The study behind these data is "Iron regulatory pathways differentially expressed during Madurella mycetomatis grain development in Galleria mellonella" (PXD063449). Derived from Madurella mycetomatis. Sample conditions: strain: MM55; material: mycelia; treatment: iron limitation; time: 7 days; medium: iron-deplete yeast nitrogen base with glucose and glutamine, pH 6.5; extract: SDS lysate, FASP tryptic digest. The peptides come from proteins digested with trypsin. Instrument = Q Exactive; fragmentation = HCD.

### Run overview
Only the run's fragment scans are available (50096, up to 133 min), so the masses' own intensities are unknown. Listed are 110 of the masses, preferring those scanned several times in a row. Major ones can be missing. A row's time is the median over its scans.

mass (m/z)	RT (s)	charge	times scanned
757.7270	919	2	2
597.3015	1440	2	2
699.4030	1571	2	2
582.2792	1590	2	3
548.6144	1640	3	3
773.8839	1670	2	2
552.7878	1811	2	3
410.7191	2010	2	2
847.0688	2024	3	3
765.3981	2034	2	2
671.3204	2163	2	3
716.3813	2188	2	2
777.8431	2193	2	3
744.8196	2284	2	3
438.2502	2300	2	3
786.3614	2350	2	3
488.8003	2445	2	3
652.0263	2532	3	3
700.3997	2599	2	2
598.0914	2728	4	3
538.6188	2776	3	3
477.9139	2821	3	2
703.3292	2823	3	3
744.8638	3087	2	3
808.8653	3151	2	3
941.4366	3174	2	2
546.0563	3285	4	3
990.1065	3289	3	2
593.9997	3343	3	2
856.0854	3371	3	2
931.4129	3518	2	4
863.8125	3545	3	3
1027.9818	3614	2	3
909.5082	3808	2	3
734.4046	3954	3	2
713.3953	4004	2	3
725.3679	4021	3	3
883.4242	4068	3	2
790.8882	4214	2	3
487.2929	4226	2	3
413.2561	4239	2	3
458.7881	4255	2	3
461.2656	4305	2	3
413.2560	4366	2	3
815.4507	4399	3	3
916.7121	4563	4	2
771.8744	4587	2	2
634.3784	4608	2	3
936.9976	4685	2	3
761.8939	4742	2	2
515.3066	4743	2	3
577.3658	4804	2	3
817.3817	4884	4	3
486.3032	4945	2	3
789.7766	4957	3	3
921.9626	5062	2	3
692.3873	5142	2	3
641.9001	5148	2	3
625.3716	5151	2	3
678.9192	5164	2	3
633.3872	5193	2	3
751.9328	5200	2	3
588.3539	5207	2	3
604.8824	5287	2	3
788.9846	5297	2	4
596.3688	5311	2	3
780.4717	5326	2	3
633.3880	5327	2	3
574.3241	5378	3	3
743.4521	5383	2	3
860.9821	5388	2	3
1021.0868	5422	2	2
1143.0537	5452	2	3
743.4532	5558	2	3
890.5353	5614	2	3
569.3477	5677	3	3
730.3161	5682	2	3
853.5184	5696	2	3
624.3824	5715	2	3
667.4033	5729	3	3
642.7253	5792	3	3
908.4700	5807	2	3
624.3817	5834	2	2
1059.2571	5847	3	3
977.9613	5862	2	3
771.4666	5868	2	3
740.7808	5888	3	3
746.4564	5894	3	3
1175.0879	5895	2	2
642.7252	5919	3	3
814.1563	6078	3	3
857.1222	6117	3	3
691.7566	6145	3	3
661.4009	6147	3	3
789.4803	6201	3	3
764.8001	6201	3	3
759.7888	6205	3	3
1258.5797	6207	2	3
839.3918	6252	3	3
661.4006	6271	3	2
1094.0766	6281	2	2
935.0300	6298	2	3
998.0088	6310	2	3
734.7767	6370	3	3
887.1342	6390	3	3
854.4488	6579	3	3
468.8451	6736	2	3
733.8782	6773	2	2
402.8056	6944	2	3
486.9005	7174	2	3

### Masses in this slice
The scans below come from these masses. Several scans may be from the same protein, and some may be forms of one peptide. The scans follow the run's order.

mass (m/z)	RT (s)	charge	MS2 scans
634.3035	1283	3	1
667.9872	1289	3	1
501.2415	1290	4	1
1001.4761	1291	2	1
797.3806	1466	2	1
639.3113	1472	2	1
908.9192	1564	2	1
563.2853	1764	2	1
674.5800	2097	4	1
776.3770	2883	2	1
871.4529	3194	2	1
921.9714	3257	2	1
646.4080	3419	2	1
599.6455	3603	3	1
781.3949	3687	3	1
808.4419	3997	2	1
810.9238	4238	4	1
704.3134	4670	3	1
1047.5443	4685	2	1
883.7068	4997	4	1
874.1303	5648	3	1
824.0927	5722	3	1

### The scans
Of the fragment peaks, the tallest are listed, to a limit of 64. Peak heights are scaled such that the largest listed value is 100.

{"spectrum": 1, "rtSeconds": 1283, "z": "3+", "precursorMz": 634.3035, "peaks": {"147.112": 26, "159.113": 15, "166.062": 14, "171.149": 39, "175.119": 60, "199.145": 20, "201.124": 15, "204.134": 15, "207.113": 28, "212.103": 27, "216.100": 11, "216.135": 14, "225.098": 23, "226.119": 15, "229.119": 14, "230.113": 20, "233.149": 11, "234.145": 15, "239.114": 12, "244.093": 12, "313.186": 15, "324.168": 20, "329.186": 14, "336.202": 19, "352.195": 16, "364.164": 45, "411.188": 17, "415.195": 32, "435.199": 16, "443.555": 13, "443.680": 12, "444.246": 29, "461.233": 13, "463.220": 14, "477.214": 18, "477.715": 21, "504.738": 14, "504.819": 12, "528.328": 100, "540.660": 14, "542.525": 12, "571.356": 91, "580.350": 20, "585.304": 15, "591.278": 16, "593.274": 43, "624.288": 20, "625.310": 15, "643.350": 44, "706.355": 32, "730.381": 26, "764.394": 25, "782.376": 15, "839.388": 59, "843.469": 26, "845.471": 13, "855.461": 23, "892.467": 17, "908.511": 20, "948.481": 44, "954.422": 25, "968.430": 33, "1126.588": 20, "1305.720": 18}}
Proposed peptide: SVHHYGGTNIELGTAC[+57.0215]GK
Estimated confidence: near certain
Protein: Ribosomal protein eL8/eL30/eS12/Gadd45 domain-containing protein (MMYC01_205612, A0A175W1D9)
Fragment matches: b8 839.39, y3 364.16, y9 948.48, y6 593.27, y7 706.36, internal GTA-18 212.10, y1 147.11, b9^2+ isotope 477.72, b5 624.29, b3 324.17, internal GTA 230.11, b9^2+ 477.21, b8-18^2+ 411.19, y4 435.20, y2 204.13, a2 159.11, internal GGT 216.10

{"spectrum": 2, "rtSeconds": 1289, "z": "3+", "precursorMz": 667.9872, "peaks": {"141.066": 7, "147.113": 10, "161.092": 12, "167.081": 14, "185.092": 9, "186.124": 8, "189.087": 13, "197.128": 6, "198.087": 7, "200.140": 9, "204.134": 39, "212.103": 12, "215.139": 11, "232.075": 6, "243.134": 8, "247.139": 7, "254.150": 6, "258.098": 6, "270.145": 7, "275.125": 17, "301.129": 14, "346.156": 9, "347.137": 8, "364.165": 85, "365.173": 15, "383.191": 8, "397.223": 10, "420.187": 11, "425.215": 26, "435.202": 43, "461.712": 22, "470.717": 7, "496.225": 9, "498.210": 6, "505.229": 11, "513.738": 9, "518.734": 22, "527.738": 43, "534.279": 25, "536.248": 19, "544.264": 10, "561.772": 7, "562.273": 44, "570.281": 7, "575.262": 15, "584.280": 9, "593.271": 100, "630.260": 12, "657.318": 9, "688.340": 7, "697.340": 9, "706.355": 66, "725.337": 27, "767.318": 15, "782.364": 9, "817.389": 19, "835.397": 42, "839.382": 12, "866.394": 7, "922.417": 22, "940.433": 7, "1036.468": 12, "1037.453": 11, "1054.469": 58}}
Against scan 1, the neutral mass is about 101.05 Da heavier. Shared peaks include scan 1's y1, y2, y3, y4, y6 and y7. Shifted by that mass, divided by the ion's charge: scan 1's b3 to 425.22 (b4 here), b5 to 725.34 (b6 here), b8 to 940.43 (b9 here), b9^2+ to 527.74 (b10^2+ here).
Proposed peptide: TSVHHYGGTNIELGTAC[+57.0215]GK
Estimated confidence: near certain
Protein: Ribosomal protein eL8/eL30/eS12/Gadd45 domain-containing protein (MMYC01_205612, A0A175W1D9)
Fragment matches: y6 593.27, y3 364.17, y7 706.36, b10 1054.47, b5 562.27, y4 435.20, b10^2+ 527.74, y8 835.40, y2 204.13, b6 725.34, b4 425.22, a5 534.28, b10-18^2+ 518.73, b9-18^2+ 461.71, b9-18 922.42, y8-18 817.39, y5 536.25, internal HH 275.13, y6-18 575.26, internal HY 301.13, b2 189.09, b8 839.38, a2 161.09, b10-18 1036.47, b10-17 1037.45, internal IE-28 215.14, y1 147.11, b5-18 544.26, a6 697.34, b11^2+ 584.28, y3-18 346.16, b7 782.36, y3-17 347.14, internal IE 243.13, y2-18 186.12, b3-18 270.15, b9^2+ 470.72, b9 940.43, y7-18 688.34, internal AC[+57.0215] 232.08

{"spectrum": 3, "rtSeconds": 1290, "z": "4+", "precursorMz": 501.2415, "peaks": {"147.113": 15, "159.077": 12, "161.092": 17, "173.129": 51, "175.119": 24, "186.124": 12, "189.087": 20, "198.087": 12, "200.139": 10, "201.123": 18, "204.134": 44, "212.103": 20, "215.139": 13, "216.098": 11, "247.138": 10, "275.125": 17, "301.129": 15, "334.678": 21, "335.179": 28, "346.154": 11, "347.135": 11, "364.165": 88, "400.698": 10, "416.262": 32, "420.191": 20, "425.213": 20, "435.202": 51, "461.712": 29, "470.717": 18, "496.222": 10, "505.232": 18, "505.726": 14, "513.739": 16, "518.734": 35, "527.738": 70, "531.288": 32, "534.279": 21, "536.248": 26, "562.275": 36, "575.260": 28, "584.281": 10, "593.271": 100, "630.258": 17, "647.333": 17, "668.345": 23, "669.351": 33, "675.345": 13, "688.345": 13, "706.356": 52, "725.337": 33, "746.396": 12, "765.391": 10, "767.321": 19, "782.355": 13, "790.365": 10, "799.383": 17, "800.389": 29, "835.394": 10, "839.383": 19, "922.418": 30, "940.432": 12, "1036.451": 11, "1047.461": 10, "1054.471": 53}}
The same neutral mass as scan 2, at another charge and at about the same time. Shared peaks include scan 2's y1, y2, y3, y4, y5, y6, y7 and y8.
Proposed peptide: TSVHHYGGTNIELGTAC[+57.0215]GK
Estimated confidence: near certain
Protein: Ribosomal protein eL8/eL30/eS12/Gadd45 domain-containing protein (MMYC01_205612, A0A175W1D9)
Fragment matches: y6 593.27, y3 364.17, b10^2+ 527.74, b10 1054.47, y7 706.36, y4 435.20, y2 204.13, b5 562.28, b10-18^2+ 518.73, b6 725.34, b9-18 922.42, b9-18^2+ 461.71, y6-18 575.26, y5 536.25, a5 534.28, b4 425.21, b8^2+ 420.19, b2 189.09, b8 839.38, b9^2+ 470.72, internal HH 275.13, a2 161.09, y1 147.11, internal HY 301.13, b7 782.36, y7-18 688.35, internal GT 159.08, b9 940.43, y2-18 186.12, internal TN-18 198.09, y3-17 347.14, b10-18 1036.45, internal TN 216.10, y3-18 346.15, y8 835.39, b11^2+ 584.28

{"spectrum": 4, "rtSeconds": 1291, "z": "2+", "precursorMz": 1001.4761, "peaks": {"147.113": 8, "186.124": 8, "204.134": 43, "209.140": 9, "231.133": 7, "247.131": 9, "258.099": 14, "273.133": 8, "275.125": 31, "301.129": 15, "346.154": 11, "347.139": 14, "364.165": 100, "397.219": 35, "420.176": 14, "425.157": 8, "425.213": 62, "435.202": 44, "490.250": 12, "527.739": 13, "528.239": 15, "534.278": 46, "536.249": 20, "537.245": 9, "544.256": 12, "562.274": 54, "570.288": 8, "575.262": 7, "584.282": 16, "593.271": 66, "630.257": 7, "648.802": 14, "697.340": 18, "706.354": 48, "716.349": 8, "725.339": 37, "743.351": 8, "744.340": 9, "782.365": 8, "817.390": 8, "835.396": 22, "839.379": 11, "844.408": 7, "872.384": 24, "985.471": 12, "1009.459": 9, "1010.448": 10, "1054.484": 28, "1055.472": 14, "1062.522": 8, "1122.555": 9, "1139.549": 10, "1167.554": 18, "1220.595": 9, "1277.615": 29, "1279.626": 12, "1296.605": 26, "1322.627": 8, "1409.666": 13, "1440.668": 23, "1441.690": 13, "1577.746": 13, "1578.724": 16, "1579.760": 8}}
The same neutral mass as scan 3, at another charge and at about the same time. Recurring here: scan 3's y1, y2, y3, y4, y5, y6, y7 and y8.
Proposed peptide: TSVHHYGGTNIELGTAC[+57.0215]GK
Estimated confidence: near certain
Protein: Ribosomal protein eL8/eL30/eS12/Gadd45 domain-containing protein (MMYC01_205612, A0A175W1D9)
Fragment matches: y3 364.17, y6 593.27, b4 425.21, b5 562.27, y7 706.35, a5 534.28, y4 435.20, y2 204.13, b6 725.34, a4 397.22, internal HH 275.13, y13 1277.62, b12 1296.61, y14 1440.67, y8 835.40, y5 536.25, b11 1167.55, a6 697.34, b11^2+ 584.28, b10^2+ isotope 528.24, internal HY 301.13, b12^2+ 648.80, y3-17 347.14, y15 1577.75, b10^2+ 527.74, y3-18 346.15, b8 839.38, internal HH-28 247.13, y12 1220.60, y10 1062.52, y1 147.11, y2-18 186.12, b7 782.37, y8-18 817.39, internal HY-28 273.13, y6-18 575.26

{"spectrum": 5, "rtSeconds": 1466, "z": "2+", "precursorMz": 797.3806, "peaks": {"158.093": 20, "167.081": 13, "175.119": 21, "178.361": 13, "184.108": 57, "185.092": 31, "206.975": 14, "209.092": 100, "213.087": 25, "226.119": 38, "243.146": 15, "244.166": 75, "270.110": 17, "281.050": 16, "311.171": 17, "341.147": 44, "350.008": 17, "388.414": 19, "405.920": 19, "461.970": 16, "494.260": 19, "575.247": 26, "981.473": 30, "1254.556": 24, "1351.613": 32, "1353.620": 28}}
Proposed peptide: NKPDGTPDQFSYPK
Estimated confidence: very likely
Protein: Succinyl-CoA:3-ketoacid-coenzyme A transferase (MMYC01_201339, A0A175WF01)
Fragment matches: y2 244.17, internal PDQ 341.15, b2-17 226.12, y12 1351.61, y8 981.47, internal PDQFS 575.25, y11 1254.56, y4 494.26, internal PDG 270.11, b2 243.15

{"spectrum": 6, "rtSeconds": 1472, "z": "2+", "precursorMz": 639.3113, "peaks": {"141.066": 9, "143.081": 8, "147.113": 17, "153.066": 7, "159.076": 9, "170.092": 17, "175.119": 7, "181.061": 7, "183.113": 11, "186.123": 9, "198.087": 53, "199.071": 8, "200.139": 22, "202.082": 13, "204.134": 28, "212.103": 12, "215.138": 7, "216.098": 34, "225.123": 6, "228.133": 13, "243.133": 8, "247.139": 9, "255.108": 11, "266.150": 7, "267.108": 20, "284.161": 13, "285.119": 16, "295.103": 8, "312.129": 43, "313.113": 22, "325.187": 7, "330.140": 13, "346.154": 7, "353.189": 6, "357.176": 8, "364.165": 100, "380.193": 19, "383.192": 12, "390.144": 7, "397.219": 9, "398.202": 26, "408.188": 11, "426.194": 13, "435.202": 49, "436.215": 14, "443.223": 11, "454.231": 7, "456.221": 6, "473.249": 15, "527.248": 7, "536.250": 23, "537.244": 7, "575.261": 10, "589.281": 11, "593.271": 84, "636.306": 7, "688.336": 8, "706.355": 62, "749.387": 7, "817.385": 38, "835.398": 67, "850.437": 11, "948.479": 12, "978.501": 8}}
Relative to scan 1, this peptide measures about 623.28 Da lighter. Shared peaks include scan 1's y1, y2, y3, y4, y6, y7 and y9.
Proposed peptide: GGTNIELGTAC[+57.0215]GK
Estimated confidence: near certain
Protein: Ribosomal protein eL8/eL30/eS12/Gadd45 domain-containing protein (MMYC01_205612, A0A175W1D9)
Fragment matches: y3 364.17, y6 593.27, y8 835.40, y7 706.36, b3-18 198.09, y4 435.20, b4-18 312.13, y8-18 817.39, b3 216.10, y2 204.13, y5 536.25, internal NI-28 200.14, b4-17 313.11, y1 147.11, internal NI 228.13, b5-17 426.19, b4 330.14, y9 948.48, b5 443.22, y6-18 575.26, internal GT 159.08, y2-18 186.12, internal GT-18 141.07, internal NIE 357.18, internal IE 243.13, y3-18 346.15, internal GTAC[+57.0215] 390.14, internal IE-28 215.14, internal IE-18 225.12

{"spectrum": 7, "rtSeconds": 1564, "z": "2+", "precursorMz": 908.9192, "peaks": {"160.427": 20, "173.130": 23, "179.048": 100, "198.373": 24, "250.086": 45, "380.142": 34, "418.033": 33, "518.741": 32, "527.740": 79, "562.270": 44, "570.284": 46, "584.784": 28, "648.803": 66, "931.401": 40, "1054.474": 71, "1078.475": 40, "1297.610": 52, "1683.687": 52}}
Relative to scan 3, this peptide measures about 185.11 Da lighter. The peaks in common include scan 3's b5, b10 and b10^2+. Shifted by that mass: scan 3's y3 to 179.05 (y1 here), y4 to 250.09 (y2 here).
Proposed peptide: TSVHHYGGTNIELGTAC[+57.0215]
Estimated confidence: very likely
Protein: Ribosomal protein eL8/eL30/eS12/Gadd45 domain-containing protein (MMYC01_205612, A0A175W1D9)
Fragment matches: y1 179.05, b10^2+ 527.74, b10 1054.47, b12^2+ 648.80, y2 250.09, b5 562.27

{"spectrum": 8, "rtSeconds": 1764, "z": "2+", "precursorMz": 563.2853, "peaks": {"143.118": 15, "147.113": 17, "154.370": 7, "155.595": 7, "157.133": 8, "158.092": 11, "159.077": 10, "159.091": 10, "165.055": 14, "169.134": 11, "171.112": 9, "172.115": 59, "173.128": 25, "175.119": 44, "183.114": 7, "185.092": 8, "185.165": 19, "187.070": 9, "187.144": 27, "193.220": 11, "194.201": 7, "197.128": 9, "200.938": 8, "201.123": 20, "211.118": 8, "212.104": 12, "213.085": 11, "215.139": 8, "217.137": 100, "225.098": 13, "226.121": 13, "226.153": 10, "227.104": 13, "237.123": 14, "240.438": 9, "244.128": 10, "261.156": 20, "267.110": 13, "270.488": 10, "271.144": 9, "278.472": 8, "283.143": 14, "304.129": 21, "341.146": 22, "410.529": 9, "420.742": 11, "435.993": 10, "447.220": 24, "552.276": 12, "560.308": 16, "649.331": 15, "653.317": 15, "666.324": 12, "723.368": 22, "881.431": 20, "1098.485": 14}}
Proposed peptide: MIASYIGENK
Estimated confidence: near certain
Protein: Succinyl-CoA:3-ketoacid-coenzyme A transferase (MMYC01_201339, A0A175WF01)
Fragment matches: a2 217.14, y4 447.22, y6 723.37, y8 881.43, y2 261.16, y1 147.11, y5 560.31, y2-17 244.13

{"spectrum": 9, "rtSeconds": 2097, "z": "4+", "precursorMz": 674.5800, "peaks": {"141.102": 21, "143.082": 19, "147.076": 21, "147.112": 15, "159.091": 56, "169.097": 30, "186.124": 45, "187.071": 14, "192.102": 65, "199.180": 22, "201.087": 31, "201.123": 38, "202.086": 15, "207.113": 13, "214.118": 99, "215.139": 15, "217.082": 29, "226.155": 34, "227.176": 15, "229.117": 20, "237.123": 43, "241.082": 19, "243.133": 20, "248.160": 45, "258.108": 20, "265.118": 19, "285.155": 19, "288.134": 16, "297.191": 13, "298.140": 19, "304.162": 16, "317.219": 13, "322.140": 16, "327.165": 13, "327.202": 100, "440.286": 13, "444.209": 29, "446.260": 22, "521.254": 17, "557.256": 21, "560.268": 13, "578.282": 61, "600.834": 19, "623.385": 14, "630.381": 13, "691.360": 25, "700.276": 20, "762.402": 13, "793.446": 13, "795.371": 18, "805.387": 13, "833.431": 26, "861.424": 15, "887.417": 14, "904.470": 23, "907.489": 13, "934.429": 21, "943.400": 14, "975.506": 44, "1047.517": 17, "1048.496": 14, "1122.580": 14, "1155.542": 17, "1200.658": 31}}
Proposed peptide: YTWTKDPSEAAEDPKAAAALGTGDTK at M+1
Estimated confidence: very likely
Protein: Succinyl-CoA:3-ketoacid-coenzyme A transferase (MMYC01_201339, A0A175WF01)
Fragment matches: internal AAAL 327.20, internal AAA 214.12, y6 578.28, imm. W 159.09, y2 248.16, y11 975.51, a2 237.12, y13 1200.66, y9 833.43, y7 691.36, y10 904.47, internal AAAA 285.16, b2 265.12, y13^2+ 600.83, b6 795.37, y5 521.25, y1 147.11, y8 762.40, internal PKA 297.19, y6-18 560.27

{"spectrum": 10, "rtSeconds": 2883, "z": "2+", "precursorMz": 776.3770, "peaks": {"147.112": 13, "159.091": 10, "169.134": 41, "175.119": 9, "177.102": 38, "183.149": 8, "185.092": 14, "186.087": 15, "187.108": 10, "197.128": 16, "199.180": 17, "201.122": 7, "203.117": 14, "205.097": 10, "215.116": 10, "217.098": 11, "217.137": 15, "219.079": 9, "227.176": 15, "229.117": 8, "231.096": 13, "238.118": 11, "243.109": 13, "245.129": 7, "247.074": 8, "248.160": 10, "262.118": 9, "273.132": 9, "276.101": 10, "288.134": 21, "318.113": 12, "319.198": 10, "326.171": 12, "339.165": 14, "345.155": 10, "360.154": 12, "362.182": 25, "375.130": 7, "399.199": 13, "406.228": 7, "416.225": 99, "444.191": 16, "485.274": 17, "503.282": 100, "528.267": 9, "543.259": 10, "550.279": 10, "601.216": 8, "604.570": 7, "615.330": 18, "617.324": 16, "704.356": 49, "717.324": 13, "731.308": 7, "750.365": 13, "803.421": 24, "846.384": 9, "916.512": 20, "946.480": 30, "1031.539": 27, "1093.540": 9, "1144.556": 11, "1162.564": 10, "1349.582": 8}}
Proposed peptide: GFGGAMDLVSNPSATK
Estimated confidence: near certain
Protein: Succinyl-CoA:3-ketoacid-coenzyme A transferase (MMYC01_201339, A0A175WF01)
Fragment matches: y5 503.28, y7 704.36, a2 177.10, y10 1031.54, y8 803.42, y9 916.51, y5-18 485.27, y6 617.32, internal GGA 186.09, y1 147.11, internal AMD 318.11, y11-18 1144.56, y11 1162.56, b2 205.10, y3 319.20, y2 248.16, b3 262.12, y4 406.23, internal GAMD 375.13

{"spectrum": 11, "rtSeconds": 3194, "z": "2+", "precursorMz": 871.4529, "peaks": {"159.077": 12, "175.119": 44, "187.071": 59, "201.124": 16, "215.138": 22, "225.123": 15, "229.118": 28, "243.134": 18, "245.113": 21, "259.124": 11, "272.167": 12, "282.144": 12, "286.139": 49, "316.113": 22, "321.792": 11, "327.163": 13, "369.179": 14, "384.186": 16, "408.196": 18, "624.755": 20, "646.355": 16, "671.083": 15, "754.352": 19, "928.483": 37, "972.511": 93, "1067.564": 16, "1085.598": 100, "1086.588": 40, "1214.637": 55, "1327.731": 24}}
Proposed peptide: GEVELELTPQGTLAER
Estimated confidence: near certain
Protein: Succinyl-CoA:3-ketoacid-coenzyme A transferase (MMYC01_201339, A0A175WF01)
Fragment matches: y10 1085.60, y9 972.51, b2 187.07, y11 1214.64, b3 286.14, y1 175.12, internal EV 229.12, y12 1327.73, internal LT 215.14, internal EL 243.13, internal TPQG 384.19, y6 646.36, internal EV-28 201.12, internal EL-18 225.12, a2 159.08

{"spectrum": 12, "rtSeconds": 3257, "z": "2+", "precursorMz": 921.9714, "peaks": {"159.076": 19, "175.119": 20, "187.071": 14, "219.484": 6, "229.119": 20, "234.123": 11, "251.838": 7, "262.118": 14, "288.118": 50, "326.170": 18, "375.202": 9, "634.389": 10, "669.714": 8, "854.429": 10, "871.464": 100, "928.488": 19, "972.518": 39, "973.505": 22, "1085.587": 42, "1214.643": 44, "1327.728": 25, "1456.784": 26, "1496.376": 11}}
Relative to scan 11, this peptide measures about 101.04 Da heavier. Shared peaks include scan 11's y1, y9, y10, y11 and y12.
Proposed peptide: TGEVELELTPQGTLAER
Estimated confidence: near certain
Protein: Succinyl-CoA:3-ketoacid-coenzyme A transferase (MMYC01_201339, A0A175WF01)
Fragment matches: y8 871.46, b3 288.12, y11 1214.64, y10 1085.59, y9 972.52, y13 1456.78, y12 1327.73, internal EV 229.12, y1 175.12, b2 159.08, internal GE 187.07, y8-17 854.43, y3 375.20

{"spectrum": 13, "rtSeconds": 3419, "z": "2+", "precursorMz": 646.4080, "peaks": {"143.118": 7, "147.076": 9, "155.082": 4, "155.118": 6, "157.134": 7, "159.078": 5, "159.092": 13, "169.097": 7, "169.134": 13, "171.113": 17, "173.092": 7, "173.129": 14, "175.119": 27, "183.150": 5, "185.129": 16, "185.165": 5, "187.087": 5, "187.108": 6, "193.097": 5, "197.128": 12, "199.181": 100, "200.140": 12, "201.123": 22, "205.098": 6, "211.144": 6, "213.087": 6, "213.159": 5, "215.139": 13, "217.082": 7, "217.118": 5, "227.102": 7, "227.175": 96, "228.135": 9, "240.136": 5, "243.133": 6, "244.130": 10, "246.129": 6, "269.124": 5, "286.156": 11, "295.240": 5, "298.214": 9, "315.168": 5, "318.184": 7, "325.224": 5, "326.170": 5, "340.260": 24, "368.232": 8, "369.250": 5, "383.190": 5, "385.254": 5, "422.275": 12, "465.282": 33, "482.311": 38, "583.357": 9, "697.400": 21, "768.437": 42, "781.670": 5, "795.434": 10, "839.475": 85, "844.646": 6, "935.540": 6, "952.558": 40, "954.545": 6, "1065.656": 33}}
Proposed peptide: LILIAANTPPLR
Estimated confidence: near certain
Protein: Ribosomal protein eL8/eL30/eS12/Gadd45 domain-containing protein (MMYC01_205612, A0A175W1D9)
Fragment matches: a2 199.18, b2 227.18, y8 839.48, y7 768.44, y9 952.56, y4 482.31, y4-17 465.28, y1 175.12, b3 340.26, y6 697.40, internal IA 185.13, y5 583.36, internal LIA 298.21, y3-17 368.23, internal IA-28 157.13, internal PL 211.14, y9-17 935.54, y3 385.25, internal PL-28 183.15, internal LIAA 369.25

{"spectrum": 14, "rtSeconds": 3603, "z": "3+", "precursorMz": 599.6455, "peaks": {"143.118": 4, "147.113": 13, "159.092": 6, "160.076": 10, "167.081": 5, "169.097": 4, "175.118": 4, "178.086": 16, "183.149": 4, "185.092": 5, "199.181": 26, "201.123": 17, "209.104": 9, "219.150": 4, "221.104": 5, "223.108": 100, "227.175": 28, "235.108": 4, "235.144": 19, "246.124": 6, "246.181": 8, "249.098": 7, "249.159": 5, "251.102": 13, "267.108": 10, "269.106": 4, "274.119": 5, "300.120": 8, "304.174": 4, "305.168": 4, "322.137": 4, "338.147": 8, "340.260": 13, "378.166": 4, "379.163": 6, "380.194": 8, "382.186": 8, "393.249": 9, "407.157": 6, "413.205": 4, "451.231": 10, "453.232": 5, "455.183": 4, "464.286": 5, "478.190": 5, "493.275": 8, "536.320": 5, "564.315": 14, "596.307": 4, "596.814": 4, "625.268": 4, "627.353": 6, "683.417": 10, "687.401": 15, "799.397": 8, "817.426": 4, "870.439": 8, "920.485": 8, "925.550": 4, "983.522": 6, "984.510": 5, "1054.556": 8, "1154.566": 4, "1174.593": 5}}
Proposed peptide: SYLLEHAIAGDYAFVK
Estimated confidence: near certain
Protein: Succinyl-CoA:3-ketoacid-coenzyme A transferase (MMYC01_201339, A0A175WF01)
Fragment matches: a2 223.11, b2 251.10, y1 147.11, internal LEHA 451.23, y3 393.25, internal EHA 338.15, y2 246.18, y7 799.40, y8 870.44, internal LLEH 493.28, internal LEH 380.19, y10 1054.56, y5 627.35, y9 983.52, internal AGDY 407.16, y4 464.29, y11-17 1174.59, y11^2+ 596.31

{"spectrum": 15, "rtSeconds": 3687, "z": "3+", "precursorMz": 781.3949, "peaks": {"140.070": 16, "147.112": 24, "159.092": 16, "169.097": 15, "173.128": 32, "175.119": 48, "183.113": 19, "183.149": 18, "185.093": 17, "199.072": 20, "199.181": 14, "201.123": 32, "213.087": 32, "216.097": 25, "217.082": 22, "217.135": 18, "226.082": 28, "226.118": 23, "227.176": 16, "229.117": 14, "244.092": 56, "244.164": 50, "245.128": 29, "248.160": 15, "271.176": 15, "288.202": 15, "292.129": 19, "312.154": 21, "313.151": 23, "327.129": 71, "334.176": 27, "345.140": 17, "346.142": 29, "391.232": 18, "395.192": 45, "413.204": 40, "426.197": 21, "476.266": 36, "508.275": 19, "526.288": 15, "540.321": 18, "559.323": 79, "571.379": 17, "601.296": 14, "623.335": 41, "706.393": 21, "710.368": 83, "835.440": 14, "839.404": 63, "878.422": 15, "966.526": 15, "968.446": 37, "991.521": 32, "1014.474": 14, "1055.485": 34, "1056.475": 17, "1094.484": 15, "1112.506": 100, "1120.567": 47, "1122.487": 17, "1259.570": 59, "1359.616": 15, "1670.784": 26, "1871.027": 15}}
Proposed peptide: ETVTLKPGASVFGSEESFGMIR
Estimated confidence: near certain
Protein: Succinyl-CoA:3-ketoacid-coenzyme A transferase (MMYC01_201339, A0A175WF01)
Fragment matches: y10 1112.51, y6 710.37, y7 839.40, y11 1259.57, y1 175.12, y5 623.34, b4-18 413.20, y8 968.45, y4 476.27, y9 1055.49, b2-18 213.09, internal SVF 334.18, y16 1670.78, internal GAS 216.10, internal PGA 226.12, internal PGAS 313.15, b3-18 312.15, internal FGS 292.13, y2-17 271.18, b5-18 526.29, b10-18 966.53, y2 288.20, y10-18 1094.48

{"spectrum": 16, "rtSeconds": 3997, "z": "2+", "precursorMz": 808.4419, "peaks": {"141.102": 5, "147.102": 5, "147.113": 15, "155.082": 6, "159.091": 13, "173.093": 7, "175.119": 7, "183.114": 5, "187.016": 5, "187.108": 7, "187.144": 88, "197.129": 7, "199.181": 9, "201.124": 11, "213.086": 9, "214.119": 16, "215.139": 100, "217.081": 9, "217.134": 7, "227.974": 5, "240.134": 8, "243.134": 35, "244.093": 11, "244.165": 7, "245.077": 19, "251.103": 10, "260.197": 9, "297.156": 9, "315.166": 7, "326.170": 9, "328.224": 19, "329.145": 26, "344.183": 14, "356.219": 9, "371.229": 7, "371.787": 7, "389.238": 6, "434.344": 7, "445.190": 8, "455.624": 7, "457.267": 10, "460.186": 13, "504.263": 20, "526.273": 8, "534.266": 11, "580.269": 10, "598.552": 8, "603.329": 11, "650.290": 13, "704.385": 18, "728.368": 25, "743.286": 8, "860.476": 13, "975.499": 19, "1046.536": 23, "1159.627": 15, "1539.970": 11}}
Proposed peptide: TLIEIADGVTVDEIK
Estimated confidence: near certain
Protein: Succinyl-CoA:3-ketoacid-coenzyme A transferase (MMYC01_201339, A0A175WF01)
Fragment matches: b2 215.14, a2 187.14, internal IE 243.13, y10 1046.54, y4 504.26, internal DE 245.08, y9 975.50, b3 328.22, y6 704.39, y11 1159.63, y1 147.11, y8 860.48, internal VT 201.12, y5 603.33, internal ADG 244.09, b4 457.27, internal LIE 356.22, internal DE-28 217.08, y2 260.20, internal TVDE 445.19, y3-18 371.23, b2-18 197.13, y3 389.24, internal VT-18 183.11

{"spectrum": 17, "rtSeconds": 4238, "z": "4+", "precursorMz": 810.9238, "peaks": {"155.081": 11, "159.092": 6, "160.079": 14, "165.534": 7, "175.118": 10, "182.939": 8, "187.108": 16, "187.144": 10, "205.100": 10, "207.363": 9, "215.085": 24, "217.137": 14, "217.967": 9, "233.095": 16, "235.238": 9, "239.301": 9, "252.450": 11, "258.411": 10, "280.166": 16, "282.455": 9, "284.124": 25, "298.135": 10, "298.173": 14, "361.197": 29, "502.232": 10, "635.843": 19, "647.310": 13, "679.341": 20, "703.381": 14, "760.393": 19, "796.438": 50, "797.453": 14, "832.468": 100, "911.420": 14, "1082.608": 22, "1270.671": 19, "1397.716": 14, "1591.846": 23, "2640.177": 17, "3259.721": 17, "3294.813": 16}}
Proposed peptide: MTIVEAEHIVEPGEIPPESVHLPGIYVQR at M+1
Estimated confidence: toss-up
Protein: Succinyl-CoA:3-ketoacid-coenzyme A transferase (MMYC01_201339, A0A175WF01), if the peptide is right
Fragment matches: y7 832.47, y14^2+ 796.44, internal EPG 284.12, b2-18 215.09, y14 1591.85, y9 1082.61, b2 233.10, b8 911.42, internal PPESVH 647.31, a2 205.10, y1 175.12

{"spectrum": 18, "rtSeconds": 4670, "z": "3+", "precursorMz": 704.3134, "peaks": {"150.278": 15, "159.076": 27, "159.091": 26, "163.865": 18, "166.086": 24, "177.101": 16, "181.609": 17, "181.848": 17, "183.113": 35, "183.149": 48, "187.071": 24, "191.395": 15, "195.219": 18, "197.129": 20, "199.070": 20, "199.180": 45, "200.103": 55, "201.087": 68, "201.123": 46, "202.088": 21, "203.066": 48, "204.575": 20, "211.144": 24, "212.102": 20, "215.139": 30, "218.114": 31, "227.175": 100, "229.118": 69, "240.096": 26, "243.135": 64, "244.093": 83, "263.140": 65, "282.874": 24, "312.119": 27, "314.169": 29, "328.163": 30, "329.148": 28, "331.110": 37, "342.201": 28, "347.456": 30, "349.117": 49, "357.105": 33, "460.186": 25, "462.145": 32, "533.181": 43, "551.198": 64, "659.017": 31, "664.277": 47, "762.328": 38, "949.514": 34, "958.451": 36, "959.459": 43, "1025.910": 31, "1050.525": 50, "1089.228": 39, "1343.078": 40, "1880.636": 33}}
Proposed peptide: C[+57.0215]STMAILDAGDSDILSDQQA
Estimated confidence: toss-up
Protein: Ribosomal protein eL8/eL30/eS12/Gadd45 domain-containing protein (MMYC01_205612, A0A175W1D9), if the peptide is right
Fragment matches: internal DAG 244.09, y2-17 201.09, b5 551.20, y2-18 200.10, b3 349.12, b6 664.28, y9-18 isotope 959.46, b5-18 533.18, b3-18 331.11, y9-18 958.45, b4-18 462.15, y2 218.11, y3-18 328.16, internal ILD 342.20, y3-17 329.15

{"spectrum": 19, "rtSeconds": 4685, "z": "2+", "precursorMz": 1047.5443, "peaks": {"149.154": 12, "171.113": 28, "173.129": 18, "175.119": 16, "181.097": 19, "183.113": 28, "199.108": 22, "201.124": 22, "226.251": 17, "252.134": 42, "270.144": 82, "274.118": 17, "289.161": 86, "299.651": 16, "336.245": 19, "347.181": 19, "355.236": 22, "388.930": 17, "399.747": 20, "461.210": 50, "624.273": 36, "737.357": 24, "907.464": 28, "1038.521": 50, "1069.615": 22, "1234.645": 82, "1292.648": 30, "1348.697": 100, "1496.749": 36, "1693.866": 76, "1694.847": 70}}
Proposed peptide: LSSLPTFGGPVSTIIYGDGGR
Estimated confidence: near certain
Protein: 6-phosphogluconolactonase (MMYC01_210551, A0A175VRT9)
Fragment matches: y14 1348.70, y3 289.16, y12 1234.65, b3-18 270.14, y17 1693.87, y5 461.21, y10 1038.52, y6 624.27, internal PT-28 171.11, b2-18 183.11, y7 737.36, b2 201.12, internal PT 199.11, internal PT-18 181.10, a2 173.13, y1 175.12

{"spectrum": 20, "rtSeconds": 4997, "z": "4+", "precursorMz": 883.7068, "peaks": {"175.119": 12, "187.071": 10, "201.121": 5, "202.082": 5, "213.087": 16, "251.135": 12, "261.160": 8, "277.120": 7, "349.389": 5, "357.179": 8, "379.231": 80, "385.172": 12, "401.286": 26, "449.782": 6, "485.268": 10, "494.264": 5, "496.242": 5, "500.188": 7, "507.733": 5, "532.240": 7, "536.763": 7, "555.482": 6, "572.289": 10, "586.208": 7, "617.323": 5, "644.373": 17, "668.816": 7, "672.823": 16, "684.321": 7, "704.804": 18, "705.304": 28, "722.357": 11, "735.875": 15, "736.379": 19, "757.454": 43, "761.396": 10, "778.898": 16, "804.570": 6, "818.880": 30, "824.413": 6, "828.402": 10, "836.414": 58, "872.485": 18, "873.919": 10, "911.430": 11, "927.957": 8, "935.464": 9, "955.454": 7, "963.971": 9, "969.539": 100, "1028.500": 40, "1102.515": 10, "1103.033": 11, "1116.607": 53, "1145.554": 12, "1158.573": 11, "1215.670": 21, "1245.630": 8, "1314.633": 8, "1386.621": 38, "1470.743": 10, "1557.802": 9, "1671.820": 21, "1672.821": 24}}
Proposed peptide: SNPQEQARPHQAVLDPTGEFLVFPDLGADLLR at M+1
Estimated confidence: near certain
Protein: 6-phosphogluconolactonase (MMYC01_210551, A0A175VRT9)
Fragment matches: y9 969.54, y7^2+ 379.23, b15^2+ 836.41, y10 1116.61, y7 757.45, b19^2+ 1028.50, y3 401.29, b15 isotope 1672.82, y11 1215.67, b15 1671.82, y8 872.49, y6 644.37, b12^2+ 672.82, internal DP 213.09, b14^2+ 778.90, y1 175.12, b10 1145.55, internal PTGE 385.17, b13^2+ 722.36, b21^2+ 1158.57, b8 911.43, internal GE 187.07, y9^2+ 485.27, b17^2+ 935.46, b18^2+ 963.97, internal FL 261.16, internal DLGA 357.18, internal EF 277.12, b18-17^2+ 955.45, internal PTGEF 532.24, b2 202.08

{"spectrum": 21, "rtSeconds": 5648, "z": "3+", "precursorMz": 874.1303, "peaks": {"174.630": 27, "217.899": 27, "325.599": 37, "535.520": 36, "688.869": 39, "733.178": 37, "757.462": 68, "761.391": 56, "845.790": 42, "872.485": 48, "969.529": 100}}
Proposed peptide: PHQAVLDPTGEFLVFPDLGADLLR
Estimated confidence: toss-up
Protein: 6-phosphogluconolactonase (MMYC01_210551, A0A175VRT9), if the peptide is right
Fragment matches: y9 969.53, y7 757.46, b7 761.39, y8 872.49

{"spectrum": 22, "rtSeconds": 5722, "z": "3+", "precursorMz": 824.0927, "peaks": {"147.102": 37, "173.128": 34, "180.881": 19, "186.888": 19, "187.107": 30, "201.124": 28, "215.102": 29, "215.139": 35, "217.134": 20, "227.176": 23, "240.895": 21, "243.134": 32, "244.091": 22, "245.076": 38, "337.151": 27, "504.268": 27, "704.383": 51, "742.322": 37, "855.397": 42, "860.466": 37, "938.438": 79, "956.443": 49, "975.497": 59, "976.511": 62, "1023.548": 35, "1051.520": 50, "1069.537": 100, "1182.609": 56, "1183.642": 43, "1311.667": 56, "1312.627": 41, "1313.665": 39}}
Compared with scan 16, this peptide measures about 854.39 Da heavier. Recurring here: scan 16's y4, y6, y8 and y9. Moved by the same mass: that scan's b2 to 1069.54 (b10 here), b3 to 1182.61 (b11 here), b4 to 1311.67 (b12 here).
Proposed peptide: DVDFAHGLTLIEIADGVTVDEIK
Estimated confidence: near certain
Protein: Succinyl-CoA:3-ketoacid-coenzyme A transferase (MMYC01_201339, A0A175WF01)
Fragment matches: b10 1069.54, b9-18 938.44, y9 975.50, b12 1311.67, b11 1182.61, y6 704.38, b10-18 1051.52, b9 956.44, b8 855.40, internal DE 245.08, y8 860.47, b7 742.32, internal LT 215.14, internal VT-28 173.13, internal IE 243.13, a2 187.11, b2 215.10, internal VT 201.12, y4 504.27, internal LI 227.18, internal ADG 244.09

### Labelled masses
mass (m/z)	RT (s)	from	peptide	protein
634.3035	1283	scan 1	SVHHYGGTNIELGTAC[+57.0215]GK	Ribosomal protein eL8/eL30/eS12/Gadd45 domain-containing protein (A0A175W1D9)
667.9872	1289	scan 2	TSVHHYGGTNIELGTAC[+57.0215]GK	Ribosomal protein eL8/eL30/eS12/Gadd45 domain-containing protein (A0A175W1D9)
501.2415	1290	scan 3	TSVHHYGGTNIELGTAC[+57.0215]GK	Ribosomal protein eL8/eL30/eS12/Gadd45 domain-containing protein (A0A175W1D9)
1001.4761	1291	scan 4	TSVHHYGGTNIELGTAC[+57.0215]GK	Ribosomal protein eL8/eL30/eS12/Gadd45 domain-containing protein (A0A175W1D9)
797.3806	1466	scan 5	NKPDGTPDQFSYPK	Succinyl-CoA:3-ketoacid-coenzyme A transferase (A0A175WF01)
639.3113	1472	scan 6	GGTNIELGTAC[+57.0215]GK	Ribosomal protein eL8/eL30/eS12/Gadd45 domain-containing protein (A0A175W1D9)
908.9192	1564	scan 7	TSVHHYGGTNIELGTAC[+57.0215]	Ribosomal protein eL8/eL30/eS12/Gadd45 domain-containing protein (A0A175W1D9)
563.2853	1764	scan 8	MIASYIGENK	Succinyl-CoA:3-ketoacid-coenzyme A transferase (A0A175WF01)
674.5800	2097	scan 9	YTWTKDPSEAAEDPKAAAALGTGDTK at M+1	Succinyl-CoA:3-ketoacid-coenzyme A transferase (A0A175WF01)
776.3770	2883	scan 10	GFGGAMDLVSNPSATK	Succinyl-CoA:3-ketoacid-coenzyme A transferase (A0A175WF01)
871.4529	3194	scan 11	GEVELELTPQGTLAER	Succinyl-CoA:3-ketoacid-coenzyme A transferase (A0A175WF01)
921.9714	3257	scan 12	TGEVELELTPQGTLAER	Succinyl-CoA:3-ketoacid-coenzyme A transferase (A0A175WF01)
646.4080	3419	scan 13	LILIAANTPPLR	Ribosomal protein eL8/eL30/eS12/Gadd45 domain-containing protein (A0A175W1D9)
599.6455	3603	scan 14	SYLLEHAIAGDYAFVK	Succinyl-CoA:3-ketoacid-coenzyme A transferase (A0A175WF01)
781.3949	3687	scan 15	ETVTLKPGASVFGSEESFGMIR	Succinyl-CoA:3-ketoacid-coenzyme A transferase (A0A175WF01)
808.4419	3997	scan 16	TLIEIADGVTVDEIK	Succinyl-CoA:3-ketoacid-coenzyme A transferase (A0A175WF01)
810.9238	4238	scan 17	MTIVEAEHIVEPGEIPPESVHLPGIYVQR at M+1 (uncertain)	Succinyl-CoA:3-ketoacid-coenzyme A transferase (A0A175WF01), if the peptide is right
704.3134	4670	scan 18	C[+57.0215]STMAILDAGDSDILSDQQA (uncertain)	Ribosomal protein eL8/eL30/eS12/Gadd45 domain-containing protein (A0A175W1D9), if the peptide is right
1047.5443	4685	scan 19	LSSLPTFGGPVSTIIYGDGGR	6-phosphogluconolactonase (A0A175VRT9)
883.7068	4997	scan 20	SNPQEQARPHQAVLDPTGEFLVFPDLGADLLR at M+1	6-phosphogluconolactonase (A0A175VRT9)
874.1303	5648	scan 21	PHQAVLDPTGEFLVFPDLGADLLR (uncertain)	6-phosphogluconolactonase (A0A175VRT9), if the peptide is right
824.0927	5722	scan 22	DVDFAHGLTLIEIADGVTVDEIK	Succinyl-CoA:3-ketoacid-coenzyme A transferase (A0A175WF01)

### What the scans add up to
- Scans 1, 2, 3, 4, 6, 7 and 13: 5 peptides of Ribosomal protein eL8/eL30/eS12/Gadd45 domain-containing protein (MMYC01_205612, A0A175W1D9). These scans cover residues 44-55 and 68-86 of its 109 residues. Scan 18 may belong here too.
- Scans 5, 8, 9, 10, 11, 12, 14, 15, 16 and 22: 10 peptides of Succinyl-CoA:3-ketoacid-coenzyme A transferase (MMYC01_201339, A0A175WF01). These scans cover residues 111-120, 128-144, 174-187, 196-211, 281-306, 376-397, 428-443 and 484-506 of its 523 residues. Scan 17 may belong here too.
- Scans 19 and 20: 2 peptides of 6-phosphogluconolactonase (MMYC01_210551, A0A175VRT9). These scans cover residues 104-124 and 163-194 of its 395 residues. Scan 21 may belong here too.